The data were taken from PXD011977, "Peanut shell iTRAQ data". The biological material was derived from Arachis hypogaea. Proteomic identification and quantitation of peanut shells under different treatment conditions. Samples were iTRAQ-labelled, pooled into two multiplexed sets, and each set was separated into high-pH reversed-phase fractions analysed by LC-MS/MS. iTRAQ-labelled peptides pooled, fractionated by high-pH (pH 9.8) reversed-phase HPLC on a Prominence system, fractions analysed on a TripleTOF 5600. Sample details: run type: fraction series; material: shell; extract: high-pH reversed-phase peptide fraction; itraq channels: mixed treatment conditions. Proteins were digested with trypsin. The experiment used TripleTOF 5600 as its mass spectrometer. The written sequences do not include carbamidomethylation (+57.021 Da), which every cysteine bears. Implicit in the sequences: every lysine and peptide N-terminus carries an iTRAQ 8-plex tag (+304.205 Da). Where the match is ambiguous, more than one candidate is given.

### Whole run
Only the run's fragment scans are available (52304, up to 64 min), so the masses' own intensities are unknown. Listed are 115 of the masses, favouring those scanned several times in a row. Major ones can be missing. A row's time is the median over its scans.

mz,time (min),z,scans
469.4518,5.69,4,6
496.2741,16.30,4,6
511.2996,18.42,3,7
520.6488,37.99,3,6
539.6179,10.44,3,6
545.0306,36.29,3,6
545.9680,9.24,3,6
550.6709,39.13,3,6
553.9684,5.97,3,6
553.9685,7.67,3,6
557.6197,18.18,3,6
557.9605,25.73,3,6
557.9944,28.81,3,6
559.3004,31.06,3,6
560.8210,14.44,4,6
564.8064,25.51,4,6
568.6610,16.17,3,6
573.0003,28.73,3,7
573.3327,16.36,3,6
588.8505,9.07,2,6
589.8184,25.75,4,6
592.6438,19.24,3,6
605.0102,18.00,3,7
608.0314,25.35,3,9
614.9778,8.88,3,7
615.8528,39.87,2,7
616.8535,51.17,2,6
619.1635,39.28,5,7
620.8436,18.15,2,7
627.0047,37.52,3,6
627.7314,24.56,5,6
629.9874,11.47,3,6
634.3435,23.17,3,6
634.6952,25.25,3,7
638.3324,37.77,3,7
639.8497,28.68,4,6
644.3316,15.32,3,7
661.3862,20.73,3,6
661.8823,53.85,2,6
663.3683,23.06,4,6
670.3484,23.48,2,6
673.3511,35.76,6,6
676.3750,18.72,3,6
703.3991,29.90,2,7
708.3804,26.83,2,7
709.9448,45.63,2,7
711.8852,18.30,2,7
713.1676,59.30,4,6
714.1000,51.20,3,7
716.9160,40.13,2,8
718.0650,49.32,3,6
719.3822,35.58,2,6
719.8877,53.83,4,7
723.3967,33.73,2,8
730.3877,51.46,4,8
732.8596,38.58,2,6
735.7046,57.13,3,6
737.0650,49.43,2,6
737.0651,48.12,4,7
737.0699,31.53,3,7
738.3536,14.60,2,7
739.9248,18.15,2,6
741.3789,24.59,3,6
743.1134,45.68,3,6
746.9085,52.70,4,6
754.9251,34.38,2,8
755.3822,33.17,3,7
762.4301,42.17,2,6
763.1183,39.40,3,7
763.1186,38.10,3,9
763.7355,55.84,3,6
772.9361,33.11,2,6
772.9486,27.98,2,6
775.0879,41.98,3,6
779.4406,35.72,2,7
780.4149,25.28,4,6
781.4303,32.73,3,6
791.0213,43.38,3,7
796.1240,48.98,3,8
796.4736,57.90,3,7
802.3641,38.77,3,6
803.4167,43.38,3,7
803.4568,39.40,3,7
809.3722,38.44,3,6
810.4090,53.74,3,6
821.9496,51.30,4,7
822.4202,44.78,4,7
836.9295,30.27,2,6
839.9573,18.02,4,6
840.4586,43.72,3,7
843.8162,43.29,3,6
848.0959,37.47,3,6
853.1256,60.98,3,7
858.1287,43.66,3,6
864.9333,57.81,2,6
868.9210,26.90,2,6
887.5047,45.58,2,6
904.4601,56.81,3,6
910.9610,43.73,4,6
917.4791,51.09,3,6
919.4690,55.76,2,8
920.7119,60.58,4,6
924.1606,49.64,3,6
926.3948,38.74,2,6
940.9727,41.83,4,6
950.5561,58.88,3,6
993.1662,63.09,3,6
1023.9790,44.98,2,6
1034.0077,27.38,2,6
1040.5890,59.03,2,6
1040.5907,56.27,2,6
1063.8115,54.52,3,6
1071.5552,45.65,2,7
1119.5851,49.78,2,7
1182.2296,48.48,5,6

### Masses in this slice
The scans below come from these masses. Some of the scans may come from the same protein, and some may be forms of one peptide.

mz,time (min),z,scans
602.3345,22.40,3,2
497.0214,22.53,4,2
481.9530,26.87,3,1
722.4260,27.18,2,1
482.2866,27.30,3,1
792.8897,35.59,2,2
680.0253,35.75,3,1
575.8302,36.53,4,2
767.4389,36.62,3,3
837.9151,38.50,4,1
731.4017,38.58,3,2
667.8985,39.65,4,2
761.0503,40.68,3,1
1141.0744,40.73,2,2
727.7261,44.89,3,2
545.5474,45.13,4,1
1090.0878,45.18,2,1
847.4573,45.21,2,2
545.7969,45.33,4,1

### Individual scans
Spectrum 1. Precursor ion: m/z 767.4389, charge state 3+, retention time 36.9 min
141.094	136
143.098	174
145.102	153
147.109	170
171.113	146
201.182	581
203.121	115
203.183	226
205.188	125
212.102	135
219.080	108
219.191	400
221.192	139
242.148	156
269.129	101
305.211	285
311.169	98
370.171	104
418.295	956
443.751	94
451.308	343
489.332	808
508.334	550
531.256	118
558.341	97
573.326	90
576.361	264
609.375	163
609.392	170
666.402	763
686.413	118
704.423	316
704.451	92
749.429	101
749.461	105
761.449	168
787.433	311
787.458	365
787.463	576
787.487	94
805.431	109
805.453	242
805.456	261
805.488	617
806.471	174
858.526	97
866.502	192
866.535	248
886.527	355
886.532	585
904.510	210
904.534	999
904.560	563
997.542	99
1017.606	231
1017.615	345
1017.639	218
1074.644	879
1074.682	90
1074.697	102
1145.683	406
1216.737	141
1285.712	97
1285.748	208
Best match: LASQTVLGAASMVTGTGK
Chance of being right: 0.99
Source protein: Pyrroline-5-carboxylate reductase (Ahy_A06g026881, A0A445CM34)
Fragment ions:
y2 +GK 508.334
y3 +T 609.392
y4 +G 666.402
y6 +VT 866.535
b1 +L 418.295
b2 +A 489.332
b3 +S 576.361
b4 +Q 704.423
b5 +T 805.488
b6 +V 904.534
b7 +L 1017.615
b8 +G 1074.644
b9 +A 1145.683
b10 +A 1216.737
y5-H2O 749.461
b4-H2O 686.413
b5-H2O 787.463
b6-H2O 886.532
b11-H2O 1285.748
p-H2O(3+) 761.449
LG internal 171.113
SM internal 219.080
LGA internal 242.148
intact tag 305.211

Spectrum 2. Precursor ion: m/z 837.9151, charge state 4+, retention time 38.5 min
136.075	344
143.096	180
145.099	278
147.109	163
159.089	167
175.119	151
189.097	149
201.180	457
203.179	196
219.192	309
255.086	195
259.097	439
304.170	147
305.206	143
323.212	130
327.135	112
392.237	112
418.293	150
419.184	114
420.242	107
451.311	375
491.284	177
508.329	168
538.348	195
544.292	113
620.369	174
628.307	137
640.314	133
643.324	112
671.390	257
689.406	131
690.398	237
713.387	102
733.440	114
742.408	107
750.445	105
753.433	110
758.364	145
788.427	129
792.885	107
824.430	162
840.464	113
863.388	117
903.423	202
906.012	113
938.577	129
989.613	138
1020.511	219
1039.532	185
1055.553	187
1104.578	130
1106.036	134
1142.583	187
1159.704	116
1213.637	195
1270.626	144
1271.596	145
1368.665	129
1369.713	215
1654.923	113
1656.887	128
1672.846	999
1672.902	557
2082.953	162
Best match: GEVVSNHDELMSN[Deamidated]FFAQPDALAYGK
Chance of being right: 0.25
Source protein: Glucose-6-phosphate isomerase (Ahy_B10g105390, A0A444X813), if the peptide is right
Fragment ions:
y1 +K 451.311
y2 +G 508.329
y3 +Y 671.390
y16(2+) 1039.532
b2 +GE 491.284
b4 +VV 689.406
b8 1142.583
b9 +E 1271.596
b11(2+) +LM 758.364
b16 2082.953
b17(2+) +Q 1106.036
b12-H2O(2+) 792.885
Imm-Y 136.075

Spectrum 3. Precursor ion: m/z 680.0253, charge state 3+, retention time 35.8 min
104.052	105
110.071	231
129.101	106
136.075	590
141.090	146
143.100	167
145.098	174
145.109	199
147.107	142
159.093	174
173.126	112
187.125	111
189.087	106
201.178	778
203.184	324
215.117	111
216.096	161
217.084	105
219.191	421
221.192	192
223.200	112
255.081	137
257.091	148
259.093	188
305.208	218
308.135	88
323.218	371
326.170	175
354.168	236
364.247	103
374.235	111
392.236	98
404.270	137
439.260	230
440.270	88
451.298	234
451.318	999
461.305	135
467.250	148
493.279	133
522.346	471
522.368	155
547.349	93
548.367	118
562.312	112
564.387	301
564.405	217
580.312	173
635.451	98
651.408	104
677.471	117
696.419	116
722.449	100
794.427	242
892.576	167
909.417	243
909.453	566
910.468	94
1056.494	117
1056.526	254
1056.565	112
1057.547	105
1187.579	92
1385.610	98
Best match: STSVDDFMESIAK
Chance of being right: 0.90
Source protein: Glycosyltransferase (Ahy_A09g042181, A0A445BF35)
Fragment ions:
y1 +K 451.318
y2 +A 522.346
y3 +I 635.451
b5 794.427
b6 +D 909.453
b7 +F 1056.526
b8 +M 1187.579
b3-H2O 562.312
b10-H2O 1385.610
a1 364.247
Imm-M 104.052

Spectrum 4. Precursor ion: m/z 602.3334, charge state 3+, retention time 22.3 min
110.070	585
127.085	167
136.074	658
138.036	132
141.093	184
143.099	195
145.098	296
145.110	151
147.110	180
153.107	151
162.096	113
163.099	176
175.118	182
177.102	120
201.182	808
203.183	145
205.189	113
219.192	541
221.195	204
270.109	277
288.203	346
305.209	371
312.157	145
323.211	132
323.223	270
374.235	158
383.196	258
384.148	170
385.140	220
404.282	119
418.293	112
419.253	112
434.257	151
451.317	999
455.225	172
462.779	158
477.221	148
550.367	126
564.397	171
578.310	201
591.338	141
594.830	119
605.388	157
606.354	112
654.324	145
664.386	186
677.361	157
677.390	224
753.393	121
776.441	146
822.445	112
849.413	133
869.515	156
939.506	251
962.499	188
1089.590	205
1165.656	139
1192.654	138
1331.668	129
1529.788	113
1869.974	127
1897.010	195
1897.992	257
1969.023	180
Best match: ESGVVYLVGHGDIR
Chance of being right: 0.99
Source protein: Potassium transporter (Ahy_A03g010564, A0A445DMP2)
Fragment ions:
y1 +R 175.118
y2 +I 288.203
y6 654.324
y7 +V 753.393
b1 +E 434.257
b3 +SG 578.310
b4 +V 677.390
b5 +V 776.441
b6 +Y 939.506
y13-H2O(2+) 677.361
Imm-H 110.070
Imm-Y 136.074

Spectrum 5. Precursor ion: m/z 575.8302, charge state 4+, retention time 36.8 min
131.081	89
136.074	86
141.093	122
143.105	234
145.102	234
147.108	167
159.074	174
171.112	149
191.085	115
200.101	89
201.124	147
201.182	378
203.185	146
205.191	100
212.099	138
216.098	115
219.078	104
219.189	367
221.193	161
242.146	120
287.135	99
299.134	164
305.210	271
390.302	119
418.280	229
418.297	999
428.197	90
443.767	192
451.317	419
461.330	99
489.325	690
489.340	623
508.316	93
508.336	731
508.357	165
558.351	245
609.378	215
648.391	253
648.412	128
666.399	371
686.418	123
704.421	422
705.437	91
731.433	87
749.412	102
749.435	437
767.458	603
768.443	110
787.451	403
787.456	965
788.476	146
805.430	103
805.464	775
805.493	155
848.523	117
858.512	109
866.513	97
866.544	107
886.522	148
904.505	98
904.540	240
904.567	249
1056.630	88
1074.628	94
The same neutral mass as scan 1, in a different charge state and at about the same time. Recurring here: that scan's b1, b2, b4, b6, b8, y2, y3 and y4.
Best match: LASQTVLGAASMVTGTGK
Chance of being right: 0.99
Source protein: Pyrroline-5-carboxylate reductase (Ahy_A06g026881, A0A445CM34)
Fragment ions:
y1 +K 451.317
y2 +G 508.336
y3 +T 609.378
y4 +G 666.399
y5 +T 767.458
y6 +V 866.513
b1 +L 418.297
b2 +A 489.340
b4 +SQ 704.421
b5 +T 805.464
b6 +V 904.540
b8 +LG 1074.628
y4-H2O 648.391
y5-H2O 749.435
y6-H2O 848.523
b3-H2O 558.351
b4-H2O 686.418
b5-H2O 787.456
b6-H2O 886.522
b8-H2O 1056.630
a1 390.302
a2 461.330
AS-CO internal 131.081
AS internal 159.074
LG internal 171.112
SM-CO internal 191.085
GAA internal 200.101
TV internal 201.124
SQ internal 216.098
SM internal 219.078
LGA internal 242.146
ASQ internal 287.135
intact tag 305.210

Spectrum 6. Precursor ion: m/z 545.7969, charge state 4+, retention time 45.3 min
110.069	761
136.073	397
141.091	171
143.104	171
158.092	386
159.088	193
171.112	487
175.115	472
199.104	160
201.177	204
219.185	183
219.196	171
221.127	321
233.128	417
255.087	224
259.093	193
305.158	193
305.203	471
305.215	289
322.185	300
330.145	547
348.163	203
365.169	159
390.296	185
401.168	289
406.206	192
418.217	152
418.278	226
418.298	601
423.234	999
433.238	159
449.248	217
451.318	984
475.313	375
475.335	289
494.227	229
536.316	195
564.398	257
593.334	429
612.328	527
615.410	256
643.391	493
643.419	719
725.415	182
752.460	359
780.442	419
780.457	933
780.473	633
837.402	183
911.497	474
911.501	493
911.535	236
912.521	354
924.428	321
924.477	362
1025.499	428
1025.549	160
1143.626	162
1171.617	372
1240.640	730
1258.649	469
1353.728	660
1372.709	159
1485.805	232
Best match: SGYITMEELESALK selected as M+1
Chance of being right: 0.55
Source protein: non-specific serine/threonine protein kinase (Ahy_A05g024677, A0A445D743), if the peptide is right
Fragment ions:
y1 +K 451.318
y2 +L 564.398
y9 1353.728
b3 +SGY 612.328
b4 +I 725.415
Imm-Y 136.073
intact tag 305.215

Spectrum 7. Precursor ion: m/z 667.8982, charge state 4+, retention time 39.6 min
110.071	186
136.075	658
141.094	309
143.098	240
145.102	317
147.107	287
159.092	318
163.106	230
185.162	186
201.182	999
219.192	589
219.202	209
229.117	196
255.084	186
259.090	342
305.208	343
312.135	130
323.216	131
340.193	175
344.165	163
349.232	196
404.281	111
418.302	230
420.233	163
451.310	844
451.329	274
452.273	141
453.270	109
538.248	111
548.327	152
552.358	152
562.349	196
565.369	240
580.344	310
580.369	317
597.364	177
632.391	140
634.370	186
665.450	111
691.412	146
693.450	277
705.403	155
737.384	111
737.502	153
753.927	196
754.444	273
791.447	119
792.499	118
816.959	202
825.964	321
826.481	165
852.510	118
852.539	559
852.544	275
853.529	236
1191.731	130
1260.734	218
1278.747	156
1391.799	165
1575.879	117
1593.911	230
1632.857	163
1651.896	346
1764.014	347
Best match: KDPLESIDSGLLVIEK
Chance of being right: 0.99
Source protein: Mg-protoporphyrin IX chelatase (Ahy_A03g011472, A0A445DQT9)
Fragment ions:
y1 +K 451.310
y2 +E 580.369
y3 +I 693.450
y4 +V 792.499
b1 +K 737.502
b2 +D 852.539
b5 +PLE 1191.731
b6 +S 1278.747
b8(2+) +ID 753.927
b9 +S 1593.911
b10(2+) +G 825.964
b11 +L 1764.014
y2-H2O 562.349
b6-H2O 1260.734
b9-H2O 1575.879
b10-H2O(2+) 816.959

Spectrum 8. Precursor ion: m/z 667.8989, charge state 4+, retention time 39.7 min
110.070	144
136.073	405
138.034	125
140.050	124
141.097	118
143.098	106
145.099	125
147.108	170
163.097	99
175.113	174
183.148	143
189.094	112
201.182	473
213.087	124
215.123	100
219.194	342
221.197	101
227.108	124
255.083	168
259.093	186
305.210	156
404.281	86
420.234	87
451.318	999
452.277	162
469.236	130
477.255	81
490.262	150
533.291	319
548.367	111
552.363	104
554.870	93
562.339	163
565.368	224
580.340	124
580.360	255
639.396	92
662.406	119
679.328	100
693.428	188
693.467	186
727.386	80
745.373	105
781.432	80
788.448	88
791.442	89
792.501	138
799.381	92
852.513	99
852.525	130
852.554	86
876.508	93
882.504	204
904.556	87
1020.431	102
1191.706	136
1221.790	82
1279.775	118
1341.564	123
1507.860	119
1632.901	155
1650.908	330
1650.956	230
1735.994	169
Same precursor as scan 7 and at about the same time. Recurring here: scan 7's b2, b5, y1, y2 and y4.
Best match: KDPLESIDSGLLVIEK
Chance of being right: 0.99
Source protein: Mg-protoporphyrin IX chelatase (Ahy_A03g011472, A0A445DQT9)
Fragment ions:
y1 +K 451.318
y2 +E 580.360
y4 +VI 792.501
y9(2+) 639.396
b2 +KD 852.554
b5 +PLE 1191.706
b10 1650.908
b11(2+) +L 882.504
b9-H2O(2+) 788.448
b10-H2O 1632.901
intact tag 305.210

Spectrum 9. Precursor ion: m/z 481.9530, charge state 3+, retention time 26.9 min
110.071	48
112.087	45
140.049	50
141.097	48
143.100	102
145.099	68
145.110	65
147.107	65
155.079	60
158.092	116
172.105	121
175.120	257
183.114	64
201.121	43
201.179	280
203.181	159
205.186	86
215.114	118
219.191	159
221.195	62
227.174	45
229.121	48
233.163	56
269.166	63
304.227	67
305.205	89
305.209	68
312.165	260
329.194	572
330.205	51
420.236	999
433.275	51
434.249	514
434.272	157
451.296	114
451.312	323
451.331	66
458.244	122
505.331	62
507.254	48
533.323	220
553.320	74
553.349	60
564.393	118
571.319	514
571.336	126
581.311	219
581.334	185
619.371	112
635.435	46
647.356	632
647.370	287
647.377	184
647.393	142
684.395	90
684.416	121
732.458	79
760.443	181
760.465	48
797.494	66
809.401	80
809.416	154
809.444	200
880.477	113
Best match: DLNLIIEPGR
Chance of being right: 0.99
Source protein: diaminopimelate decarboxylase (Ahy_A10g047668, A0A445B363)
Fragment ions:
y1 +R 175.120
y3 +PG 329.194
y4 +E 458.244
y5 +I 571.319
y6 +I 684.395
y7 +L 797.494
b1 +D 420.236
b2 +L 533.323
b3 +N 647.370
b4 +L 760.443
y1-NH3 158.092
y2-NH3 215.114
y3-NH3 312.165
y5-H2O 553.320
a2 505.331
a3 619.371
a4 732.458
LI internal 227.174
Imm-R-NH3 112.087

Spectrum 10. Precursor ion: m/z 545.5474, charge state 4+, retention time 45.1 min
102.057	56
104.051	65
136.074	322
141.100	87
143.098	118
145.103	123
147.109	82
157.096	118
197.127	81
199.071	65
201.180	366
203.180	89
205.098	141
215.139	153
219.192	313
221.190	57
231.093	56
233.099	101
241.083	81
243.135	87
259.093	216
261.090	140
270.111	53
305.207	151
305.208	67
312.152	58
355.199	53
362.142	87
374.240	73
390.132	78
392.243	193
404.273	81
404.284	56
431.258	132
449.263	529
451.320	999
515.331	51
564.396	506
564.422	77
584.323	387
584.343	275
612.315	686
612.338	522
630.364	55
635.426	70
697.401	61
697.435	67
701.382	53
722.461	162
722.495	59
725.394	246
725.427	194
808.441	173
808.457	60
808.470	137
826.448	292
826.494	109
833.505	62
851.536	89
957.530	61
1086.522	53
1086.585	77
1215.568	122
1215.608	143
Best match: SGYITMEELESALK
Chance of being right: 0.99
Source protein: non-specific serine/threonine protein kinase (Ahy_A05g024677, A0A445D743)
Fragment ions:
y1 +K 451.320
y2 +L 564.396
y3 +A 635.426
y4 +S 722.461
b1 +S 392.243
b2 +G 449.263
b3 +Y 612.338
b4 +I 725.427
b5 +T 826.448
b7 +ME 1086.522
b8 +E 1215.568
y5-H2O 833.505
b2-H2O 431.258
b5-H2O 808.457
a3 584.343
IT-H2O internal 197.127
IT internal 215.139
EL internal 243.135
EE internal 259.093
ME internal 261.090
MEE internal 390.132
Imm-M 104.051
Imm-Y 136.074
intact tag 305.208

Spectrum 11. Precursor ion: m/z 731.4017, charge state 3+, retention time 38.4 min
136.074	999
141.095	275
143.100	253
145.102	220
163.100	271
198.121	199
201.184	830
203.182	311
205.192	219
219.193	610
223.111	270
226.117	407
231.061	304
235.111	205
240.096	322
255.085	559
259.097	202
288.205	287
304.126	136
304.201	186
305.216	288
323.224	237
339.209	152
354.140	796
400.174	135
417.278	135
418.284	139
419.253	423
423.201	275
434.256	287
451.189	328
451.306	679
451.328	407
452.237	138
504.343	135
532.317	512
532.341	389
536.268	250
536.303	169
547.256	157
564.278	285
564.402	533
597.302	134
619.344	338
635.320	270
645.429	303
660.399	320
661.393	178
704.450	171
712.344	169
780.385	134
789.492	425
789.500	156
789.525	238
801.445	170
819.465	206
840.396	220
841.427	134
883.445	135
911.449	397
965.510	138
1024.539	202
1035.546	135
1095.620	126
Best match: EYENAIAESGFLLK
Chance of being right: 0.90
Source protein: J domain-containing protein (Ahy_B06g082310, A0A444YN63)
Fragment ions:
y2 +LK 564.402
b1 +E 434.256
b4 +YEN 840.396
b5 +A 911.449
b6 +I 1024.539
a5 883.445
Imm-Y 136.074
intact tag 305.216

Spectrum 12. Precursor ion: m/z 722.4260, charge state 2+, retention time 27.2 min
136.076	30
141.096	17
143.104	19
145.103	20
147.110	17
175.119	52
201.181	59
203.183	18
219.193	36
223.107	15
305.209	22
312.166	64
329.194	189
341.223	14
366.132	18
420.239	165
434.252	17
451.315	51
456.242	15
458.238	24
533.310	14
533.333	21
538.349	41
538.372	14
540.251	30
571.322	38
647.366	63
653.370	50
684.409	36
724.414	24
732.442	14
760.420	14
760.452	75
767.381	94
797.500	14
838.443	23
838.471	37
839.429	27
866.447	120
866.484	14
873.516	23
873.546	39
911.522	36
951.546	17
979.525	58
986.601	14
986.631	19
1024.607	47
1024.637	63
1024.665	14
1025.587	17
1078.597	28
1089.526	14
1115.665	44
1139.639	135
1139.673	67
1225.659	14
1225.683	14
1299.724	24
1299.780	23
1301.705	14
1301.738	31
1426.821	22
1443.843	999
Same neutral mass as scan 9, in a different charge state and at about the same time. The peaks in common include that scan's b3, b4, y1, y3, y4, y5, y6 and y7.
Best match: DLNLIIEPGR
Chance of being right: 0.99
Source protein: diaminopimelate decarboxylase (Ahy_A10g047668, A0A445B363)
Fragment ions:
y1 +R 175.119
y3 +PG 329.194
y4 +E 458.238
y5 +I 571.322
y6 +I 684.409
y7 +L 797.500
y8 +N 911.522
y9 +L 1024.607
b1 +D 420.239
b2 +L 533.333
b3 +N 647.366
b4 +L 760.452
b5 +I 873.546
b6 +I 986.631
b7 +E 1115.665
y3-NH3 312.166
p 1443.843

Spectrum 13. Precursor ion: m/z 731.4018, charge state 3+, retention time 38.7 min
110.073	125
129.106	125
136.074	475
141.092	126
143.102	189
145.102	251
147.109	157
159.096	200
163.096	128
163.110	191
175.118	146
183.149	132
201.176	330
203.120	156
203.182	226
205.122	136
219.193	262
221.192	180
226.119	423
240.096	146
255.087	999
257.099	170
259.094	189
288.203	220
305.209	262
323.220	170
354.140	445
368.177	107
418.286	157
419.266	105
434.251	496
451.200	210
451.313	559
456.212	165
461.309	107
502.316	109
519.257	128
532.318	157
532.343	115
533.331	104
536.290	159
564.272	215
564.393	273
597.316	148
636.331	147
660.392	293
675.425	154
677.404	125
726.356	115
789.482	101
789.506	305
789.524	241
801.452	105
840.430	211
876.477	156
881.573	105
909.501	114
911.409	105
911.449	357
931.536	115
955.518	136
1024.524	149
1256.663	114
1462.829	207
The same precursor as scan 11 and at about the same time. Shared peaks include that scan's b1, b5, b6 and y2.
Best match: EYENAIAESGFLLK
Chance of being right: 0.99
Source protein: J domain-containing protein (Ahy_B06g082310, A0A444YN63)
Fragment ions:
y1 +K 451.313
y2 +L 564.393
y5 +GFL 881.573
b1 +E 434.251
b2 +Y 597.316
b3 +E 726.356
b5 +NA 911.449
b6 +I 1024.524
Imm-Y 136.074
intact tag 305.209

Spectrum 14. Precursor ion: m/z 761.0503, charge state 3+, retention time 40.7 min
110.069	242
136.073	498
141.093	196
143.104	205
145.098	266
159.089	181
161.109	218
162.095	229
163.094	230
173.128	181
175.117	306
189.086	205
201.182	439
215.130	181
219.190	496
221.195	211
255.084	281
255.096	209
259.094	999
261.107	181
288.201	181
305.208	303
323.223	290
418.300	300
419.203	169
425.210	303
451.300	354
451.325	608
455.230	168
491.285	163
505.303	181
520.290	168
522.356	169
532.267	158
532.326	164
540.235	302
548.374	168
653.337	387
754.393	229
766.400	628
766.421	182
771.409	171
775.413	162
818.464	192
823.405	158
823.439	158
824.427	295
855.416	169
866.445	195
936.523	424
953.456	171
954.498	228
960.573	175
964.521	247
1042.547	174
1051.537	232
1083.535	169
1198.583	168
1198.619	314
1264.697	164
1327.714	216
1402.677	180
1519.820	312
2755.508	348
Best match: SQSM[Oxidation]TVEFDGILLDYSR
Chance of being right: 0.99
Source protein: Glucose-6-phosphate isomerase (Ahy_B10g105390, A0A444X813)
Fragment ions:
y1 +R 175.117
y3 +YS 425.210
y4 +D 540.235
y5 +L 653.337
y6 +L 766.400
y8 +GI 936.523
y9 +D 1051.537
y10 +F 1198.619
b5 855.416
b6 +V 954.498
b7 +E 1083.535
Imm-Y 136.073

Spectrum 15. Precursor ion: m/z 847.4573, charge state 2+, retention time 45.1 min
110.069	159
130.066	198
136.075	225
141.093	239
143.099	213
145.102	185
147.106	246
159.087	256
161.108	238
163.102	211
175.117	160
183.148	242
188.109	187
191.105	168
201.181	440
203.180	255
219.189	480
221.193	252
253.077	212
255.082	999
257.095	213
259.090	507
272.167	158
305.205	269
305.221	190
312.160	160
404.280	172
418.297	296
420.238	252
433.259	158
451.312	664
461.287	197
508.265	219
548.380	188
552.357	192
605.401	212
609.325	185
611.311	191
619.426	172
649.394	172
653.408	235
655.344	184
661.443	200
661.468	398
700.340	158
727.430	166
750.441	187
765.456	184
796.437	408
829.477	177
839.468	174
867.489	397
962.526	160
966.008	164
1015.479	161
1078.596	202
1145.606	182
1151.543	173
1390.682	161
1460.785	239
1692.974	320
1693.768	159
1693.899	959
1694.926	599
Best match: no reliable match

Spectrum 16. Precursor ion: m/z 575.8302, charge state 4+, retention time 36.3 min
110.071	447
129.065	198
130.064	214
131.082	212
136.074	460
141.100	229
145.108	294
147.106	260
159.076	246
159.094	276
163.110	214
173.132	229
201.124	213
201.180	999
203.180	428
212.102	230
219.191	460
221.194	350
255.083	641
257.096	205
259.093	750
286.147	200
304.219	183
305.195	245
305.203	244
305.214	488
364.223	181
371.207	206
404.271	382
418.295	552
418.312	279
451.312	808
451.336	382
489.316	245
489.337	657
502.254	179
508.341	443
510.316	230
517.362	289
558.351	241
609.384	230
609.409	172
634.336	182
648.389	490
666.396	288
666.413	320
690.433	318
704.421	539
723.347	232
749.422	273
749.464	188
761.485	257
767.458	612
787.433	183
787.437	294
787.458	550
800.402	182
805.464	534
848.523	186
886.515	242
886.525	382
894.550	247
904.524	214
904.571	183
The same precursor as scan 5. Shared peaks include scan 5's b4, b5, b6, y1, y2, y3, y4 and y5.
Best match: LASQTVLGAASMVTGTGK
Chance of being right: 0.99
Source protein: Pyrroline-5-carboxylate reductase (Ahy_A06g026881, A0A445CM34)
Fragment ions:
y1 +K 451.312
y2 +G 508.341
y3 +T 609.384
y3(2+) 305.195
y4 +G 666.413
y5 +T 767.458
b1 +L 418.295
b2 +A 489.337
b4 +SQ 704.421
b5 +T 805.464
b6 +V 904.524
y4-H2O 648.389
y6-H2O 848.523
b3-H2O 558.351
b5-H2O 787.458
b6-H2O 886.525

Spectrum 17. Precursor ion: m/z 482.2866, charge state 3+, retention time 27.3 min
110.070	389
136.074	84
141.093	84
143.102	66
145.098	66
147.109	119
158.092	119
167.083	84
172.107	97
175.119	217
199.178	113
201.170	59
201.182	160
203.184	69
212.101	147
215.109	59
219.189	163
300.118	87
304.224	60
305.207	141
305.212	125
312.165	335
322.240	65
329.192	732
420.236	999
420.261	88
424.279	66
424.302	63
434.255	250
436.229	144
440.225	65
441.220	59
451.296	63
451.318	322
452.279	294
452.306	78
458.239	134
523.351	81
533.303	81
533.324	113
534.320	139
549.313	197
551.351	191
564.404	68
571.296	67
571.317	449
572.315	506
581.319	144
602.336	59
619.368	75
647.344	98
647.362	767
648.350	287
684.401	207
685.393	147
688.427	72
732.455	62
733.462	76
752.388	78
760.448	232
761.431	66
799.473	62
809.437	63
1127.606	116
Best match: DLNLIIEPGR selected as M+1
Chance of being right: 0.99
Source protein: diaminopimelate decarboxylase (Ahy_A10g047668, A0A445B363)
Fragment ions:
y1 +R 175.119
y3 +PG 329.192
y4 +E 458.239
y5 +I 571.317
y6 +I 684.401
b1 +D 420.236
b2 +L 533.324
b3 +N 647.362
b4 +L 760.448
y1-NH3 158.092
y3-NH3 312.165
y4-H2O 440.225
a3 619.368
a4 732.455
intact tag 305.212
a4 iso1 733.462

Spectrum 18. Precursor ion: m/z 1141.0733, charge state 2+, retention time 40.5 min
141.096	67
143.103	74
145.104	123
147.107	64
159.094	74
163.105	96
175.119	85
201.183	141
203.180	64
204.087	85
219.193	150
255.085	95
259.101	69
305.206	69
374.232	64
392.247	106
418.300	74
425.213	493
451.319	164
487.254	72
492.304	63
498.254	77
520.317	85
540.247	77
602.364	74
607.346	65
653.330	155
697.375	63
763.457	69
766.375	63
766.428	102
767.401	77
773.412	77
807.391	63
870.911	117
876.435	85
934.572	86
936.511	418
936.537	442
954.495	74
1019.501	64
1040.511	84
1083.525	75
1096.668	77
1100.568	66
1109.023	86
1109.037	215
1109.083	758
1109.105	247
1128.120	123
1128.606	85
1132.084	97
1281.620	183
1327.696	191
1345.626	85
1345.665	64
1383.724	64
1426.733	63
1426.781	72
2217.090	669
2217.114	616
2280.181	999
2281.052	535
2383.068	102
Same neutral mass as scan 14, at another charge and at about the same time. Recurring here: that scan's b6, b7, y1, y3, y4, y5 and y8.
Best match: SQSM[Oxidation]TVEFDGILLDYSR
Chance of being right: 0.99
Source protein: Glucose-6-phosphate isomerase (Ahy_B10g105390, A0A444X813)
Fragment ions:
y1 +R 175.119
y3 +YS 425.213
y4 +D 540.247
y5 +L 653.330
y6 +L 766.428
y8 +GI 936.511
y12 1426.733
b1 +S 392.247
b2 +Q 520.317
b3 +S 607.346
b6 +M[Oxidation]TV 954.495
b7 +E 1083.525
b9 +FD 1345.626
a2 492.304
p-CH4SO(2+) 1109.083
p-H2O(2+) 1132.084

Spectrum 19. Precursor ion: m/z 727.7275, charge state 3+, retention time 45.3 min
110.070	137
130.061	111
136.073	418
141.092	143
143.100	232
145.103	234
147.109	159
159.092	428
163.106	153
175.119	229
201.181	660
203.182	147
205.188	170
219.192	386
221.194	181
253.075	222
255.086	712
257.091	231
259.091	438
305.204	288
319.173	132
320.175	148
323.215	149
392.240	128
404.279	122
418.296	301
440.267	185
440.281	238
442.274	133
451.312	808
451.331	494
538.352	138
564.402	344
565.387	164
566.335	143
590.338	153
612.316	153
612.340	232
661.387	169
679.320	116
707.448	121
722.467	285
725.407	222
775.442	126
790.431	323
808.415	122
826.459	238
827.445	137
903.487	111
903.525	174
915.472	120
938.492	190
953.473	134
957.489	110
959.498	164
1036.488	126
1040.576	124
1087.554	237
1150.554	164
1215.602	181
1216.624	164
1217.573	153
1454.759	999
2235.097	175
Best match: SGYITMEELESALK selected as M+2
Chance of being right: 0.99
Source protein: non-specific serine/threonine protein kinase (Ahy_A05g024677, A0A445D743)
Fragment ions:
y1 +K 451.312
y2 +L 564.402
y4 +SA 722.467
y10 1454.759
b1 +S 392.240
b3 +GY 612.340
b4 +I 725.407
b5 +T 826.459
b6 +M 957.489
b8 +EE 1215.602
y11-H2O(2+) 775.442
Imm-Y 136.073

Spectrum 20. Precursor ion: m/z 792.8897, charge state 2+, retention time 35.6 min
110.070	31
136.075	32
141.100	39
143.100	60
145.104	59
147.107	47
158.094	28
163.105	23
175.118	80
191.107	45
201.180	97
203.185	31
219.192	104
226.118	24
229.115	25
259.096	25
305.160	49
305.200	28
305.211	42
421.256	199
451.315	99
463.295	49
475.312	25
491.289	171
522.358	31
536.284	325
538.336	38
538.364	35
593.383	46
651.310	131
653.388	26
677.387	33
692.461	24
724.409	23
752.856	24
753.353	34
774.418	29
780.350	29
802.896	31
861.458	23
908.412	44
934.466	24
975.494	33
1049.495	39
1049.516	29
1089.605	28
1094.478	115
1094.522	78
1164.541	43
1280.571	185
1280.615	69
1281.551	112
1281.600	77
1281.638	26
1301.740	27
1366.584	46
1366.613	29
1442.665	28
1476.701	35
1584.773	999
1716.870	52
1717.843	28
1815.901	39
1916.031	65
Best match: WCCGPANLFR
Chance of being right: 0.90
Source protein: glucomannan 4-beta-mannosyltransferase (Ahy_A02g005581, A0A445E7L9)
Fragment ions:
y1 +R 175.118
y7 774.418
y9 +CC 1094.478
b1 +W 491.289
b2 +C 651.310
y1-NH3 158.094
y2-NH3 305.160
a1 463.295
intact tag 305.211

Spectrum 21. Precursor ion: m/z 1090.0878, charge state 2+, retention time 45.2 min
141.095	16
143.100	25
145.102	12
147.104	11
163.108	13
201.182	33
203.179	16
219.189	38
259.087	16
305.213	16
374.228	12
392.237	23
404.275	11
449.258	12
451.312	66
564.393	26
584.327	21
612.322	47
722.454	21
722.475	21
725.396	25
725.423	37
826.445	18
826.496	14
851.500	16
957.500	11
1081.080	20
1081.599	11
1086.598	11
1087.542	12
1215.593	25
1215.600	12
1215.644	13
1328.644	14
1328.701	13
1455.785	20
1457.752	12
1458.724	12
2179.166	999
Same neutral mass as scan 10, in a different charge state and at about the same time. Shared peaks include that scan's b1, b2, b4, b5, b8, y1, y2 and y4.
Best match: SGYITMEELESALK
Chance of being right: 0.99
Source protein: non-specific serine/threonine protein kinase (Ahy_A05g024677, A0A445D743)
Fragment ions:
y1 +K 451.312
y2 +L 564.393
y4 +SA 722.475
y5 +E 851.500
b1 +S 392.237
b2 +G 449.258
b3 +Y 612.322
b4 +I 725.423
b5 +T 826.445
b6 +M 957.500
b8 +EE 1215.593
b9 +L 1328.644
a3 584.327
p-H2O(2+) 1081.080
p-NH3(2+) 1081.599

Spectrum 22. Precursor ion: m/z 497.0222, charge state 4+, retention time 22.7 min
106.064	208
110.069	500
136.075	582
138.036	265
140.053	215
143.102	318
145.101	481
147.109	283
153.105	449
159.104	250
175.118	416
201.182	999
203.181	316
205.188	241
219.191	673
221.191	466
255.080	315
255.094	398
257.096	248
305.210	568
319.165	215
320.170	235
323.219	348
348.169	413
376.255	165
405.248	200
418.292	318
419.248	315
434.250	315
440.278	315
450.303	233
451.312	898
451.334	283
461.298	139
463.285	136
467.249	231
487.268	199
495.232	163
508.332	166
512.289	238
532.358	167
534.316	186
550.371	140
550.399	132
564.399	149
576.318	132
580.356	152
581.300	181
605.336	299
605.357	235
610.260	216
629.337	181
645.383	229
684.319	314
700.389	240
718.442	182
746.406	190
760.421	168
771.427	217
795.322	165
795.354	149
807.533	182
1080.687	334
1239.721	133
Best match: ASRVPERCGCGK
Chance of being right: 0.75
Fragment ions:
y1 +K 451.312
y2 +G 508.332
b4 718.442
intact tag 305.210

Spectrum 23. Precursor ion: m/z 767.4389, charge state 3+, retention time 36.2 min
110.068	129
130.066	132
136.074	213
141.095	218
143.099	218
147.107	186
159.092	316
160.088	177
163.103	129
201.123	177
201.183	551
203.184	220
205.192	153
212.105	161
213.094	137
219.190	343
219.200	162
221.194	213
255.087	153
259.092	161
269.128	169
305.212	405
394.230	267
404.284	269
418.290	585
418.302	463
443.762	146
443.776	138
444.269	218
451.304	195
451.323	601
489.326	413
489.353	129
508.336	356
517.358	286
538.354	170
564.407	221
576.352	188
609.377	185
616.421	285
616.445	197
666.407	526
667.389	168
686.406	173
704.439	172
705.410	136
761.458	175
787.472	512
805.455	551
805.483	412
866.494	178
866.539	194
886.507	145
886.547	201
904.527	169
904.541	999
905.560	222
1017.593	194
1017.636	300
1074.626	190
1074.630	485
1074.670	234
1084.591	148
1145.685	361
The same precursor as scan 1. Recurring here: that scan's b6, b7, b8, b9, y2, y3, y4 and y6.
Best match: LASQTVLGAASMVTGTGK
Chance of being right: 0.99
Source protein: Pyrroline-5-carboxylate reductase (Ahy_A06g026881, A0A445CM34)
Fragment ions:
y1 +K 451.323
y2 +G 508.336
y3 +T 609.377
y4 +G 666.407
y6 +VT 866.539
y8 +SM 1084.591
b1 +L 418.302
b2 +A 489.326
b5 +SQT 805.483
b6 +V 904.541
b7 +L 1017.636
b8 +G 1074.630
b9 +A 1145.685
b4-H2O 686.406
b5-H2O 787.472
b6-H2O 886.547
intact tag 305.212

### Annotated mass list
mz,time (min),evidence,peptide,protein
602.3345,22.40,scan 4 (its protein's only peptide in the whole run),ESGVVYLVGHGDIR,Potassium transporter (A0A445DMP2) (rests on one peptide)
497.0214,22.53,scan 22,ASRVPERCGCGK (uncertain),-
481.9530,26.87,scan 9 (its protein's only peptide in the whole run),DLNLIIEPGR,diaminopimelate decarboxylase (A0A445B363) (rests on one peptide)
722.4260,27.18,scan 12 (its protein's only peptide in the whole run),DLNLIIEPGR,diaminopimelate decarboxylase (A0A445B363) (rests on one peptide)
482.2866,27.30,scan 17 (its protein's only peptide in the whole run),DLNLIIEPGR selected as M+1,diaminopimelate decarboxylase (A0A445B363) (rests on one peptide)
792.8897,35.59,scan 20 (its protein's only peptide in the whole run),WCCGPANLFR,glucomannan 4-beta-mannosyltransferase (A0A445E7L9) (rests on one peptide)
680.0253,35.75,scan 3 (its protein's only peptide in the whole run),STSVDDFMESIAK,Glycosyltransferase (A0A445BF35) (rests on one peptide)
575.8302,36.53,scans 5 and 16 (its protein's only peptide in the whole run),LASQTVLGAASMVTGTGK,Pyrroline-5-carboxylate reductase (A0A445CM34) (rests on one peptide)
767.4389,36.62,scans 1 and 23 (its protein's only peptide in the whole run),LASQTVLGAASMVTGTGK,Pyrroline-5-carboxylate reductase (A0A445CM34) (rests on one peptide)
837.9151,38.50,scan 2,GEVVSNHDELMSN[Deamidated]FFAQPDALAYGK (only a guess),"Glucose-6-phosphate isomerase (A0A444X813), if the peptide is right"
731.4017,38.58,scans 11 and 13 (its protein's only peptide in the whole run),EYENAIAESGFLLK,J domain-containing protein (A0A444YN63) (rests on one peptide)
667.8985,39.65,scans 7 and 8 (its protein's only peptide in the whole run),KDPLESIDSGLLVIEK,Mg-protoporphyrin IX chelatase (A0A445DQT9) (rests on one peptide)
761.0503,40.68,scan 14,SQSM[Oxidation]TVEFDGILLDYSR,Glucose-6-phosphate isomerase (A0A444X813)
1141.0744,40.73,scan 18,SQSM[Oxidation]TVEFDGILLDYSR,Glucose-6-phosphate isomerase (A0A444X813)
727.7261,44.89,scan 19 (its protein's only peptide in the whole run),SGYITMEELESALK selected as M+2,non-specific serine/threonine protein kinase (A0A445D743) (rests on one peptide)
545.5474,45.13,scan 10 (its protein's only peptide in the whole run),SGYITMEELESALK,non-specific serine/threonine protein kinase (A0A445D743) (rests on one peptide)
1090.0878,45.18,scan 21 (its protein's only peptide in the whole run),SGYITMEELESALK,non-specific serine/threonine protein kinase (A0A445D743) (rests on one peptide)
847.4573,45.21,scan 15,not assigned,-
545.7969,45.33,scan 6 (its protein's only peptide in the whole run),SGYITMEELESALK selected as M+1 (uncertain),"non-specific serine/threonine protein kinase (A0A445D743), if the peptide is right (rests on one peptide)"